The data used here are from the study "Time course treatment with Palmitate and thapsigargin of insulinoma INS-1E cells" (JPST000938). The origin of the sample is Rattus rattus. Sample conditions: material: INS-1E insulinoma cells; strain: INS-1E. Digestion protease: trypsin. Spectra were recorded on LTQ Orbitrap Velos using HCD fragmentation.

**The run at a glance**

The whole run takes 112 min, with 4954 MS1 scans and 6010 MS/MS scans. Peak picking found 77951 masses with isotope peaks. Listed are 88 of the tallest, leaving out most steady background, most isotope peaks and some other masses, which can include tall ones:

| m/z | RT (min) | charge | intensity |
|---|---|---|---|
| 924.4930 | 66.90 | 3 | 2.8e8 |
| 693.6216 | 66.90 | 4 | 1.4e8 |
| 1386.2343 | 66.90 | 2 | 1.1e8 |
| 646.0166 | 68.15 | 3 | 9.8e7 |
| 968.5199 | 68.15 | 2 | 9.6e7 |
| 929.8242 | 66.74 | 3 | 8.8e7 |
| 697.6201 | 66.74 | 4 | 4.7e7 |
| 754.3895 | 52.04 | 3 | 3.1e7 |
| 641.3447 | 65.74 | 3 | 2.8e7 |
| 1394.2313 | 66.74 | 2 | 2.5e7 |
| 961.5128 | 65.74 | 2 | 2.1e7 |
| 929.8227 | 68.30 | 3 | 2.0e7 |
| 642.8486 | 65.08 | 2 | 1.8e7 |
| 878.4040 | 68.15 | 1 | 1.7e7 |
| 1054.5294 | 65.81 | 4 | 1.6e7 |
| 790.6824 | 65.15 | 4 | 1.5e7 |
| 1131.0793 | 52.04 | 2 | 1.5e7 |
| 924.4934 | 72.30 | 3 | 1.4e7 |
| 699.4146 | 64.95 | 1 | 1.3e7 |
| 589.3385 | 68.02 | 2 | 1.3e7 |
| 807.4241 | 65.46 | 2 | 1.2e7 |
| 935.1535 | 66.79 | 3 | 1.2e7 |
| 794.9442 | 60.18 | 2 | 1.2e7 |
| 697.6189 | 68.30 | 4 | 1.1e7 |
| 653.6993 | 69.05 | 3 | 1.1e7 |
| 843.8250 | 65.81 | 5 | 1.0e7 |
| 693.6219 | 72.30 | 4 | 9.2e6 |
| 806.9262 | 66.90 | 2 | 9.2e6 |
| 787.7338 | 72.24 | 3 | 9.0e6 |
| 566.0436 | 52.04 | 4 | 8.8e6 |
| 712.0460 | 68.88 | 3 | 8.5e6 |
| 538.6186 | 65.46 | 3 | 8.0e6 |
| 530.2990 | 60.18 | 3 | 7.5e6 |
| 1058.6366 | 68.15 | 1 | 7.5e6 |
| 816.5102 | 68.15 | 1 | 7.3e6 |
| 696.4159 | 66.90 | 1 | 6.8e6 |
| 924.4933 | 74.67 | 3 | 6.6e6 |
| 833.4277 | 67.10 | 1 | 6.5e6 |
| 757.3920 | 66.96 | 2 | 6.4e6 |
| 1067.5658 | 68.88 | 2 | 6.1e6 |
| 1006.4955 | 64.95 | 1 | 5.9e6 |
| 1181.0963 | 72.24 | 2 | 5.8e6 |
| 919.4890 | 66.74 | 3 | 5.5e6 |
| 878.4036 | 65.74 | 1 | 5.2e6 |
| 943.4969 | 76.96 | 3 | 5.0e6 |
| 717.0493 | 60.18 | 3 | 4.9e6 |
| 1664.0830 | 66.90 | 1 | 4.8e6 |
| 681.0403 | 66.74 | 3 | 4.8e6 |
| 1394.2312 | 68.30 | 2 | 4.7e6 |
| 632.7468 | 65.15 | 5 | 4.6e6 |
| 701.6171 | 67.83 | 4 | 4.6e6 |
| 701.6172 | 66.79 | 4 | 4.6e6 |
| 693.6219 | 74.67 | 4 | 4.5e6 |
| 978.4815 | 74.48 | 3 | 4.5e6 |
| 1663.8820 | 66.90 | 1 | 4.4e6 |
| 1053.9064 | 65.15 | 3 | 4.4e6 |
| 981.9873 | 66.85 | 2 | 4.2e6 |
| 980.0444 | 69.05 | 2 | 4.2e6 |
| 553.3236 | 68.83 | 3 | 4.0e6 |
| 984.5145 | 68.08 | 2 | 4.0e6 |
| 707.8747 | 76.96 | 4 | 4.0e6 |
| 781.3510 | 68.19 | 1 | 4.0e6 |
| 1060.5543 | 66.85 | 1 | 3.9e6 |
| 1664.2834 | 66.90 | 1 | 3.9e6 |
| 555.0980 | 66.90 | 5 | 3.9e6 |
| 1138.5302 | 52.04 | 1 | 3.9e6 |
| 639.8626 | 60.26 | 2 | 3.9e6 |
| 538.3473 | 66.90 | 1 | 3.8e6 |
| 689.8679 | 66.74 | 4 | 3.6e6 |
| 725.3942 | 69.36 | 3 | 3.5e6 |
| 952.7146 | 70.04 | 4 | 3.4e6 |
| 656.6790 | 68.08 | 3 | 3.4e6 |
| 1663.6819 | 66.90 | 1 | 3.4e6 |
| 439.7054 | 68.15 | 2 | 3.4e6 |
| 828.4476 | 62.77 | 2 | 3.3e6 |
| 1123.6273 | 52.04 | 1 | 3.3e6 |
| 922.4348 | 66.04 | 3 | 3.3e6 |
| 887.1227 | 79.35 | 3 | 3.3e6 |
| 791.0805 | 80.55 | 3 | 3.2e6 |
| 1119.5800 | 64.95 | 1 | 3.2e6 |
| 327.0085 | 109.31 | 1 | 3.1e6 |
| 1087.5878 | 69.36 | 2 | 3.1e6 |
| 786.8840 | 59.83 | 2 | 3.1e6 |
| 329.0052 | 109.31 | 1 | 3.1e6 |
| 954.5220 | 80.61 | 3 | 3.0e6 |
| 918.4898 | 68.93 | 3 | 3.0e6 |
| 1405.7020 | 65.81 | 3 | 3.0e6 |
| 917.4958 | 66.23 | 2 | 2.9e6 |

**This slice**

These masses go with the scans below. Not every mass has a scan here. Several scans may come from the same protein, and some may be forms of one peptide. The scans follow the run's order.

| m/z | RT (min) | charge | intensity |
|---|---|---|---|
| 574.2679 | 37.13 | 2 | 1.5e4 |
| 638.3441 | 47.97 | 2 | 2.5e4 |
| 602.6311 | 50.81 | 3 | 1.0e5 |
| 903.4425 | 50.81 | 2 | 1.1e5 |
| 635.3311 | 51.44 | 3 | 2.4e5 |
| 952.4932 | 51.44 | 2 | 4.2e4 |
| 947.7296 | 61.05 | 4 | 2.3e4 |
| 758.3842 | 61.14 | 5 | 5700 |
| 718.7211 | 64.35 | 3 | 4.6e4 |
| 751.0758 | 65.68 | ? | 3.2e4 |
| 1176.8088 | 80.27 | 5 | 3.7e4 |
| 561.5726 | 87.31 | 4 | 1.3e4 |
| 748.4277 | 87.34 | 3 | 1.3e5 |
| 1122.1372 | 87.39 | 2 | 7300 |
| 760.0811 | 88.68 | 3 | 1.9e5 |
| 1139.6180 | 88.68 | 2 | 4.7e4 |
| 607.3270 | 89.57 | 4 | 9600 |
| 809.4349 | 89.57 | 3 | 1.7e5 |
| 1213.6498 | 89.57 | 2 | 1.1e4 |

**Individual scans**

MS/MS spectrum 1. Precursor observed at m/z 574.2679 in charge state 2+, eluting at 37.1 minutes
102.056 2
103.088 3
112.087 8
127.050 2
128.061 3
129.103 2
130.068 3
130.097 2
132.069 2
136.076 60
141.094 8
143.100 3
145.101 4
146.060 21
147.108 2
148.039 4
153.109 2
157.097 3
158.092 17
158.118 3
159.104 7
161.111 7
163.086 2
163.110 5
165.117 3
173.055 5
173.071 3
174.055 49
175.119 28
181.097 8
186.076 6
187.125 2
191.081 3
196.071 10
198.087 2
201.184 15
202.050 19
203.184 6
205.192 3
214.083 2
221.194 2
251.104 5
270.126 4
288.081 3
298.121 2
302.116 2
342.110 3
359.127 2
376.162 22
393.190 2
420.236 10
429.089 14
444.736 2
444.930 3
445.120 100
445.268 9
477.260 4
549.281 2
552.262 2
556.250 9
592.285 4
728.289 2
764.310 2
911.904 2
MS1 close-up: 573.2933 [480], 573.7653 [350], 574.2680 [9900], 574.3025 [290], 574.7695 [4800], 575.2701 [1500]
Proposed sequence: no confident match

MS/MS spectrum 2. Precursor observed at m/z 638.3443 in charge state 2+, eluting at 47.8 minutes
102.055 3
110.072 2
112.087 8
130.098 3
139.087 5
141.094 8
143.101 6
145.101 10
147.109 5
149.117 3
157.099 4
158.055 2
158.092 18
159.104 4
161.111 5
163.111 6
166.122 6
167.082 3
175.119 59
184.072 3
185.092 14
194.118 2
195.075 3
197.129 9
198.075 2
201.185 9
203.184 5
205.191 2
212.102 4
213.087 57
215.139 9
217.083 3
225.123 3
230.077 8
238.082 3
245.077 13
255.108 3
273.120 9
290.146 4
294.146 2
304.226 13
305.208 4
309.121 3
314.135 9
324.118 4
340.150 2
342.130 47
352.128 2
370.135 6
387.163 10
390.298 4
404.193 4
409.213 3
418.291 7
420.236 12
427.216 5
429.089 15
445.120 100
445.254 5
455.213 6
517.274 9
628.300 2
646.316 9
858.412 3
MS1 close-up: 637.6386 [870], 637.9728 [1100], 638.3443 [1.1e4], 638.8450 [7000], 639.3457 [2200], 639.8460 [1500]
Proposed sequence: [+304.2054]-IPDEINDR
P(correct): 95%
Close rivals: none found
Peak labels: 175.12 y1 +R; 290.15 y2 +D; 404.19 y3 +N; 517.27 y4 +I; 646.32 y5 +E; 158.09 y1-NH3; 273.12 y2-NH3; 387.16 y3-NH3; 628.30 y5-H2O; 390.30 a1; 324.12 internal-PDE-H2O; 342.13 internal-PDE; 455.21 internal-PDEI; 102.06 imm(E); 112.09 imm(R-NH3); 305.21 cleaved tag

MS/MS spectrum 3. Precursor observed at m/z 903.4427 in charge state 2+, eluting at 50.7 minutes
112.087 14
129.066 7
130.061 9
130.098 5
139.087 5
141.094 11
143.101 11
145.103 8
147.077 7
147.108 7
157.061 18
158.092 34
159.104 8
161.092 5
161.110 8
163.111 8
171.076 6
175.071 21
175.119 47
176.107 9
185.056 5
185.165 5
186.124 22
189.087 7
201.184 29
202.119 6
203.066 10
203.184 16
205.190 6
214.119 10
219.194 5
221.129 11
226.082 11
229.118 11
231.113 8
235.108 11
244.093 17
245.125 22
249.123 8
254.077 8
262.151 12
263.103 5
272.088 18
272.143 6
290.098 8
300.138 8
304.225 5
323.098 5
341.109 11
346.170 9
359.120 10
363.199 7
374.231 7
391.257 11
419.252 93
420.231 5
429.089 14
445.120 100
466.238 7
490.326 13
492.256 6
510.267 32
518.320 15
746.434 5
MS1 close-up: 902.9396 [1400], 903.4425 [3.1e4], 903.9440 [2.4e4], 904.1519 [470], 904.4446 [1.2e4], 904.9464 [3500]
Proposed sequence: [+304.2054]-NVLDSSSSSDFTSR
P(correct): 99%
Close rivals: none found
Peak labels: 175.12 y1 +R; 262.15 y2 +S; 363.20 y3 +T; 510.27 y4 +F; 419.25 b1 +[+304.2054]-N; 518.32 b2 +V; 746.43 b4 +LD; 158.09 y1-NH3; 245.13 y2-NH3; 346.17 y3-NH3; 492.26 y4-H2O; 391.26 a1; 490.33 a2; 272.09 internal-DSS-H2O; 290.10 internal-DSS; 112.09 imm(R-NH3)

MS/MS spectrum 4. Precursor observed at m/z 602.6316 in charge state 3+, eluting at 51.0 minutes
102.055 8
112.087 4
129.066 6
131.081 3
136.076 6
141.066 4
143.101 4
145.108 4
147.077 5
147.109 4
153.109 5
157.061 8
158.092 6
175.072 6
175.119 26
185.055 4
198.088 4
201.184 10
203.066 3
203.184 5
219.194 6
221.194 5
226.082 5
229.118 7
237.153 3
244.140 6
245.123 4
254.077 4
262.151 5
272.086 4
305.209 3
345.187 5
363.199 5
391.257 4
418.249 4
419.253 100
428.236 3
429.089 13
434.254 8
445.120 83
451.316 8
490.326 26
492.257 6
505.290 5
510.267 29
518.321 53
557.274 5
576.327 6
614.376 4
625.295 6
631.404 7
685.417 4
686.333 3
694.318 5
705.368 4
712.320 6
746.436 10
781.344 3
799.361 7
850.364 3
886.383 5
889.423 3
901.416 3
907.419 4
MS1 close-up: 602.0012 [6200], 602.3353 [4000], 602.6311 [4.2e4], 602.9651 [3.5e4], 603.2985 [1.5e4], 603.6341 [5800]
The same neutral mass as scan 3, in a different charge state and at about the same time. Shared peaks include scan 3's b1, b2, b4, y1, y2, y3 and y4.
Proposed sequence: [+304.2054]-NVLDSSSSSDFTSR
P(correct): 99%
Close rivals: none found
Peak labels: 175.12 y1 +R; 262.15 y2 +S; 363.20 y3 +T; 510.27 y4 +F; 625.30 y5 +D; 712.32 y6 +S; 799.36 y7 +S; 886.38 y8 +S; 694.32 y13^2; 419.25 b1 +[+304.2054]-N; 518.32 b2 +V; 631.40 b3 +L; 746.44 b4 +D; 158.09 y1-NH3; 244.14 y2-H2O; 245.12 y2-NH3; 345.19 y3-H2O; 492.26 y4-H2O; 781.34 y7-H2O; 614.38 b3-NH3; 391.26 a1; 490.33 a2; 147.08 internal-SS-CO; 157.06 internal-SS-H2O; 175.07 internal-SS; 185.06 internal-DS-H2O; 203.07 internal-DS; 229.12 internal-LD; 112.09 imm(R-NH3); 305.21 cleaved tag

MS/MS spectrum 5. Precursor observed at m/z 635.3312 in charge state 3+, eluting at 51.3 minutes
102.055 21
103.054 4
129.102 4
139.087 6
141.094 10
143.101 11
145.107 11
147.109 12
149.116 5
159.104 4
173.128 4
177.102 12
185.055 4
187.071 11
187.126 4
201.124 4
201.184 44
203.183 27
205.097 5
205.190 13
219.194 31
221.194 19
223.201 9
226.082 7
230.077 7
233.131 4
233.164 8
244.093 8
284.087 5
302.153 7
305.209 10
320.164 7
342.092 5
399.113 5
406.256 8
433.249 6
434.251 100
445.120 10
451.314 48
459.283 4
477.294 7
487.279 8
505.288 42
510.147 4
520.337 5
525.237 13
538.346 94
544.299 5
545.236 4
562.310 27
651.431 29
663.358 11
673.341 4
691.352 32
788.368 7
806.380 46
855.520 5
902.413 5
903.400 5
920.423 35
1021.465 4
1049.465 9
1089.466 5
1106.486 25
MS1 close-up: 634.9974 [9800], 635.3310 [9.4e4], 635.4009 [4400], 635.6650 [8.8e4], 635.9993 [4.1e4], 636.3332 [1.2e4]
Proposed sequence: [+304.2054]-EAGEDNEGFLSK[+304.2054]
P(correct): 99%
Close rivals: none found
Peak labels: 451.31 y1 +K[+304.2054]; 538.35 y2 +S; 651.43 y3 +L; 855.52 y5 +GF; 434.25 b1 +[+304.2054]-E; 505.29 b2 +A; 562.31 b3 +G; 691.35 b4 +E; 806.38 b5 +D; 920.42 b6 +N; 1049.47 b7 +E; 1106.49 b8 +G; 520.34 y2-H2O; 487.28 b2-H2O; 544.30 b3-H2O; 673.34 b4-H2O; 788.37 b5-H2O; 902.41 b6-H2O; 903.40 b6-NH3; 1089.47 b8-NH3; 406.26 a1; 477.29 a2; 663.36 a4; 1021.47 a7; 173.13 internal-LS-CO; 177.10 internal-GF-CO; 187.07 internal-GE; 201.12 internal-LS; 205.10 internal-GF; 226.08 internal-NE-H2O; 230.08 internal-DN; 244.09 internal-NE; 102.06 imm(E); 305.21 cleaved tag

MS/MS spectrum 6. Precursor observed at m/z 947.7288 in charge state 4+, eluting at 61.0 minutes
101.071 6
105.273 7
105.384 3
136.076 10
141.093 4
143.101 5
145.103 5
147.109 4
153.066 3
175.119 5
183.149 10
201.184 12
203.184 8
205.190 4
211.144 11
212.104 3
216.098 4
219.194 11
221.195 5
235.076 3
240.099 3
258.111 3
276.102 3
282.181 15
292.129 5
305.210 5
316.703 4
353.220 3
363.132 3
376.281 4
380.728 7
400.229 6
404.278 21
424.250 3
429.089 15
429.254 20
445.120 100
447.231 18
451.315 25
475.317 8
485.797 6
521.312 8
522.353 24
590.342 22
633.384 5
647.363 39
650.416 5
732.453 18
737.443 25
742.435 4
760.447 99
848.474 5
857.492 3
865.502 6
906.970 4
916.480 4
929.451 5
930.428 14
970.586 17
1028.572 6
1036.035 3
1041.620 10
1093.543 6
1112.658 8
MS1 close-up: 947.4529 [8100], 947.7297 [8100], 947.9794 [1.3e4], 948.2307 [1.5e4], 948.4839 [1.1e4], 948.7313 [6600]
Proposed sequence: [+304.2054]-VADGLPLAASM[+15.9949]QEDEQSGRDLQQYQSQAK[+304.2054]
P(correct): 99%
Close rivals: none found
Peak labels: 451.32 y1 +K[+304.2054]; 522.35 y2 +A; 650.42 y3 +Q; 737.44 y4 +S; 865.50 y5 +Q; 1028.57 y6 +Y; 906.97 y13^2; 404.28 b1 +[+304.2054]-V; 475.32 b2 +A; 590.34 b3 +D; 647.36 b4 +G; 760.45 b5 +L; 857.49 b6 +P; 970.59 b7 +L; 1041.62 b8 +A; 1112.66 b9 +A; 633.38 y3-NH3; 848.47 y5-NH3; 424.25 y5-H2O^2; 742.44 b5-H2O; 376.28 a1; 732.45 a5; 183.15 internal-LP-CO; 211.14 internal-LP; 216.10 internal-QS; 235.08 internal-SM[+15.9949]; 240.10 internal-QE-H2O; 258.11 internal-QE; 276.10 internal-M[+15.9949]Q; 282.18 internal-PLA; 292.13 internal-QY; 353.22 internal-PLAA; 363.13 internal-SM[+15.9949]Q; 101.07 imm(Q); 136.08 imm(Y); 305.21 cleaved tag

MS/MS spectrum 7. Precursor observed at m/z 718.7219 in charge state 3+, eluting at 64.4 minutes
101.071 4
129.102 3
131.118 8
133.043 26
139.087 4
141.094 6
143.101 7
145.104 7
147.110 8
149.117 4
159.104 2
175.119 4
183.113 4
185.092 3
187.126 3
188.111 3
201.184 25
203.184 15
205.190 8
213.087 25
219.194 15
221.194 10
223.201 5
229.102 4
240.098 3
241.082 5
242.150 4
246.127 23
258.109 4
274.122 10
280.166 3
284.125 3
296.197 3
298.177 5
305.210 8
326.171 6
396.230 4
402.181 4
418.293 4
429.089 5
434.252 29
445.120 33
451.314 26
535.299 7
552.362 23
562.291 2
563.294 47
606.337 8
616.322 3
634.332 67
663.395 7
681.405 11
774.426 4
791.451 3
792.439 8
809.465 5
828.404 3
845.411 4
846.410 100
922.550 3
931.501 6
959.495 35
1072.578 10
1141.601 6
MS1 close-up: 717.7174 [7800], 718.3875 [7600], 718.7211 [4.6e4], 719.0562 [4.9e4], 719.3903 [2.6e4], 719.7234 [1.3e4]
Proposed sequence: [+304.2054]-EEAPDILC[+57.0215]LQETK[+304.2054]
P(correct): 99%
Close rivals: none found
Peak labels: 451.31 y1 +K[+304.2054]; 552.36 y2 +T; 681.41 y3 +E; 809.47 y4 +Q; 922.55 y5 +L; 434.25 b1 +[+304.2054]-E; 563.29 b2 +E; 634.33 b3 +A; 846.41 b5 +PD; 959.50 b6 +I; 1072.58 b7 +L; 663.40 y3-H2O; 791.45 y4-H2O; 792.44 y4-NH3; 396.23 y4-H2O^2; 616.32 b3-H2O; 828.40 b5-H2O; 535.30 a2; 606.34 a3; 931.50 a6; 185.09 internal-PD-CO; 213.09 internal-PD; 240.10 internal-QE-H2O; 242.15 internal-LQ; 246.13 internal-LC[+57.0215]-CO; 258.11 internal-QE; 274.12 internal-LC[+57.0215]; 284.13 internal-APD; 326.17 internal-PDI; 402.18 internal-C[+57.0215]LQ; 101.07 imm(Q); 133.04 imm(C(cam)); 305.21 cleaved tag

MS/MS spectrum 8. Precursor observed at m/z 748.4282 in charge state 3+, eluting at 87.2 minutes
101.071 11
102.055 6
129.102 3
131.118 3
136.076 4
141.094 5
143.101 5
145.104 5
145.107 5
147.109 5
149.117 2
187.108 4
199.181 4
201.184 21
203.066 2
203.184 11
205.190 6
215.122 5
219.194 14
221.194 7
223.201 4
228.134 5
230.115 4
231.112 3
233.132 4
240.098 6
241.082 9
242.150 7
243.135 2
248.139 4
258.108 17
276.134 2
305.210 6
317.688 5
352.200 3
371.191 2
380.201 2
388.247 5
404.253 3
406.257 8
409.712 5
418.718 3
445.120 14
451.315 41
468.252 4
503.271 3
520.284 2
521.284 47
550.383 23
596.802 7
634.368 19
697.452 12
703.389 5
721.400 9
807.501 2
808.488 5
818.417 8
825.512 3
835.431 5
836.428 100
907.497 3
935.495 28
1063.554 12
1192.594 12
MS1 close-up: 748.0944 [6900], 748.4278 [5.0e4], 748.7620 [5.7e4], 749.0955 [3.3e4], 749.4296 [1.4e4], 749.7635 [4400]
Proposed sequence: [+304.2054]-TDLSDVQELLQFVK[+304.2054]
P(correct): 99%
Close rivals: none found
Peak labels: 451.32 y1 +K[+304.2054]; 550.38 y2 +V; 697.45 y3 +F; 825.51 y4 +Q; 406.26 b1 +[+304.2054]-T; 521.28 b2 +D; 634.37 b3 +L; 721.40 b4 +S; 836.43 b5 +D; 935.50 b6 +V; 1063.55 b7 +Q; 1192.59 b8 +E; 807.50 y4-H2O; 808.49 y4-NH3; 503.27 b2-H2O; 703.39 b4-H2O; 818.42 b5-H2O; 907.50 a6; 203.07 internal-SD; 228.13 internal-VQ; 230.12 internal-QE-CO; 240.10 internal-QE-H2O; 242.15 internal-LQ; 243.14 internal-EL; 248.14 internal-QF-CO; 258.11 internal-QE; 276.13 internal-QF; 371.19 internal-QEL; 101.07 imm(Q); 102.06 imm(E); 305.21 cleaved tag

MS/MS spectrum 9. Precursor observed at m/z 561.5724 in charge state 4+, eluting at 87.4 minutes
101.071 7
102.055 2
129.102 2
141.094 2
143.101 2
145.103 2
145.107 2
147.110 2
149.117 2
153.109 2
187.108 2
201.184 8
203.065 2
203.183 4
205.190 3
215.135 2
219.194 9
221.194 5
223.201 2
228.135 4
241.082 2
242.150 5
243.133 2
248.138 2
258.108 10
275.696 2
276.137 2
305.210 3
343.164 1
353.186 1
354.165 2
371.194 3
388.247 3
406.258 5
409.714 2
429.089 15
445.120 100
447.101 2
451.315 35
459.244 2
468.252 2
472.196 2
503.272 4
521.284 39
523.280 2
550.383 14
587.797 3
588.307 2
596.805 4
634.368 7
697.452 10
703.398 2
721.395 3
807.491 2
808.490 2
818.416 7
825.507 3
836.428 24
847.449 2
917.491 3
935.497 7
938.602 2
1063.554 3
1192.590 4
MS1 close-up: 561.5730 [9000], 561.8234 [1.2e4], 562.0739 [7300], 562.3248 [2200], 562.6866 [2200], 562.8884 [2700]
Same neutral mass as scan 8, in a different charge state and at about the same time. Shared peaks include that scan's b5, b6, b7, b8, y1, y2, y3 and y4.
Proposed sequence: [+304.2054]-TDLSDVQELLQFVK[+304.2054]
P(correct): 99%
Close rivals: none found
Peak labels: 451.32 y1 +K[+304.2054]; 550.38 y2 +V; 275.70 y2^2; 697.45 y3 +F; 825.51 y4 +Q; 938.60 y5 +L; 406.26 b1 +[+304.2054]-T; 521.28 b2 +D; 634.37 b3 +L; 721.40 b4 +S; 836.43 b5 +D; 935.50 b6 +V; 1063.55 b7 +Q; 1192.59 b8 +E; 807.49 y4-H2O; 808.49 y4-NH3; 503.27 b2-H2O; 703.40 b4-H2O; 818.42 b5-H2O; 917.49 b6-H2O; 203.07 internal-SD; 215.14 internal-EL-CO; 228.14 internal-VQ; 242.15 internal-LQ; 243.13 internal-EL; 248.14 internal-QF-CO; 258.11 internal-QE; 276.14 internal-QF; 343.16 internal-DVQ; 353.19 internal-QEL-H2O; 371.19 internal-QEL; 472.20 internal-DVQE; 101.07 imm(Q); 102.06 imm(E); 305.21 cleaved tag

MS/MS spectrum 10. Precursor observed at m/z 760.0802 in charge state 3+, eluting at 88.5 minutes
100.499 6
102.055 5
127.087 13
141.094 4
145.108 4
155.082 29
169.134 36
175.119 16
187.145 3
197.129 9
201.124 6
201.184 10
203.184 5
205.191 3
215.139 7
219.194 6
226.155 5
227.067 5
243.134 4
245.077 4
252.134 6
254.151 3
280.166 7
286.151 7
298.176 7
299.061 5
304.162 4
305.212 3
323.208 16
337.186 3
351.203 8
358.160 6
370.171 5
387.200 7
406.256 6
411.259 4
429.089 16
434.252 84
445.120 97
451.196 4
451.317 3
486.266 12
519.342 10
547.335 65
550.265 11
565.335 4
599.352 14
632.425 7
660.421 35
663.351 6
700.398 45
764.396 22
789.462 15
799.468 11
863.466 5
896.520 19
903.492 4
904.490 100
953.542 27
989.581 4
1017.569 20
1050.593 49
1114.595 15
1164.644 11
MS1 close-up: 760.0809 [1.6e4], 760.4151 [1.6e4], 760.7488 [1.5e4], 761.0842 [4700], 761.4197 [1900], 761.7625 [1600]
Proposed sequence: [+304.2054]-ELLEDLFPGPVTLVM[+15.9949]ER
P(correct): 99%
Close rivals: none found
Peak labels: 175.12 y1 +R; 304.16 y2 +E; 451.20 y3 +M[+15.9949]; 550.27 y4 +V; 663.35 y5 +L; 764.40 y6 +T; 863.47 y7 +V; 1114.60 y10 +PGP; 434.25 b1 +[+304.2054]-E; 547.34 b2 +L; 660.42 b3 +L; 789.46 b4 +E; 904.49 b5 +D; 1017.57 b6 +L; 1164.64 b7 +F; 286.15 y2-H2O; 387.20 y3-CH4SO; 486.27 y4-CH4SO; 599.35 y5-CH4SO; 700.40 y6-CH4SO; 799.47 y7-CH4SO; 896.52 y8-CH4SO; 953.54 y9-CH4SO; 1050.59 y10-CH4SO; 406.26 a1; 519.34 a2; 632.43 a3; 989.58 a6; 127.09 internal-PG-CO; 155.08 internal-PG; 169.13 internal-PV-CO; 187.15 internal-TL-CO; 197.13 internal-PV; 201.12 internal-VT; 215.14 internal-TL; 227.07 internal-ED-H2O; 243.13 internal-LE; 245.08 internal-ED; 252.13 internal-PGP; 254.15 internal-GPV; 280.17 internal-PVT-H2O; 298.18 internal-PVT; 351.20 internal-PGPV; 358.16 internal-LED; 411.26 internal-PVTL; 565.34 internal-PGPVTL; 102.06 imm(E); 305.21 cleaved tag

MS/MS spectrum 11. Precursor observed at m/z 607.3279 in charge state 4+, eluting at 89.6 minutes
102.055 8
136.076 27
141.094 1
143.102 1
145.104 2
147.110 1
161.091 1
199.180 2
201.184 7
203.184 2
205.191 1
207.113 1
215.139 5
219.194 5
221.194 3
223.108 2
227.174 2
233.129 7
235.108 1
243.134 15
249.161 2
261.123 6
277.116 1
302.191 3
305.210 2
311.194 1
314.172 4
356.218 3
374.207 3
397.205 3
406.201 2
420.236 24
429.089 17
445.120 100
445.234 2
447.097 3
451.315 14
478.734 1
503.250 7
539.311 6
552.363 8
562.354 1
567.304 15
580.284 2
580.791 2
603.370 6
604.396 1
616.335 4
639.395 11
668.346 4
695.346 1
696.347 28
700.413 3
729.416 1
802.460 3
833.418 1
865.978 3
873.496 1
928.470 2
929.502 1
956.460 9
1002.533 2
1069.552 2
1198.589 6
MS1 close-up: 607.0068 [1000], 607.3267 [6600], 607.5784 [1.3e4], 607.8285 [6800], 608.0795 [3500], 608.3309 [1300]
Proposed sequence: [+304.2054]-DFEPYLEILEAYSTK[+304.2054]
P(correct): 99%
Close rivals: none found
Peak labels: 451.32 y1 +K[+304.2054]; 552.36 y2 +T; 639.40 y3 +S; 802.46 y4 +Y; 873.50 y5 +A; 1002.53 y6 +E; 865.98 y12^2; 420.24 b1 +[+304.2054]-D; 567.30 b2 +F; 696.35 b3 +E; 956.46 b5 +PY; 1069.55 b6 +L; 1198.59 b7 +E; 311.19 y3-H2O^2; 539.31 a2; 668.35 a3; 928.47 a5; 314.17 internal-LEA; 356.22 internal-LEI; 374.21 internal-PYL; 406.20 internal-YLE; 503.25 internal-EPYL; 616.34 internal-PYLEI; 729.42 internal-PYLEIL; 102.06 imm(E); 136.08 imm(Y); 305.21 cleaved tag

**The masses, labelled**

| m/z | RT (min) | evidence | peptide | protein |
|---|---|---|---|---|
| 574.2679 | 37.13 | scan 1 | no label | - |
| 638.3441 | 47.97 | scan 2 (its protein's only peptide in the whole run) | [+304.2054]-IPDEINDR | Pdcd10 (rests on one peptide) |
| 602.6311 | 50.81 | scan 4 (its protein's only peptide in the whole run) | [+304.2054]-NVLDSSSSSDFTSR | Camsap2 (rests on one peptide) |
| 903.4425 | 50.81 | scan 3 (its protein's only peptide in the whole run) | [+304.2054]-NVLDSSSSSDFTSR | Camsap2 (rests on one peptide) |
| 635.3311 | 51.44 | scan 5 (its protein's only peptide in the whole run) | [+304.2054]-EAGEDNEGFLSK[+304.2054] | Dnaja3 (rests on one peptide) |
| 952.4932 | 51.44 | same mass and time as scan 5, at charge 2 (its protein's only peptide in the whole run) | [+304.2054]-EAGEDNEGFLSK[+304.2054] | Dnaja3 (rests on one peptide) |
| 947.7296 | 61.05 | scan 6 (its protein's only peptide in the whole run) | [+304.2054]-VADGLPLAASM[+15.9949]QEDEQSGRDLQQYQSQAK[+304.2054] | Sec22b (rests on one peptide) |
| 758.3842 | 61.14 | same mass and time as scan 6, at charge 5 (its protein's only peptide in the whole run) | [+304.2054]-VADGLPLAASM[+15.9949]QEDEQSGRDLQQYQSQAK[+304.2054] | Sec22b (rests on one peptide) |
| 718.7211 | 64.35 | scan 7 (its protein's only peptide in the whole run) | [+304.2054]-EEAPDILC[+57.0215]LQETK[+304.2054] | Apex1 (rests on one peptide) |
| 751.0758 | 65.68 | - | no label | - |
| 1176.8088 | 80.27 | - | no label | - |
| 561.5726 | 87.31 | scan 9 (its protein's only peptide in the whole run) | [+304.2054]-TDLSDVQELLQFVK[+304.2054] | Poglut1 (rests on one peptide) |
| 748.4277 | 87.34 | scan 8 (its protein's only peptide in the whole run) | [+304.2054]-TDLSDVQELLQFVK[+304.2054] | Poglut1 (rests on one peptide) |
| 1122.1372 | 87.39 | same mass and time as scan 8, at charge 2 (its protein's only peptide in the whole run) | [+304.2054]-TDLSDVQELLQFVK[+304.2054] | Poglut1 (rests on one peptide) |
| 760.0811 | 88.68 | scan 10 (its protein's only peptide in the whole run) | [+304.2054]-ELLEDLFPGPVTLVM[+15.9949]ER | Yrdc (rests on one peptide) |
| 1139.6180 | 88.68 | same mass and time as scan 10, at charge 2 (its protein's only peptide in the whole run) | [+304.2054]-ELLEDLFPGPVTLVM[+15.9949]ER | Yrdc (rests on one peptide) |
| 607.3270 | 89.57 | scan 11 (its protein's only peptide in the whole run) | [+304.2054]-DFEPYLEILEAYSTK[+304.2054] | Sgpl1 (rests on one peptide) |
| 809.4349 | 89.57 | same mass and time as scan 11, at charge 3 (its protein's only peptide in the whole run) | [+304.2054]-DFEPYLEILEAYSTK[+304.2054] | Sgpl1 (rests on one peptide) |
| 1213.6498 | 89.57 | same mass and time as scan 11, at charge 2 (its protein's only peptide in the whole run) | [+304.2054]-DFEPYLEILEAYSTK[+304.2054] | Sgpl1 (rests on one peptide) |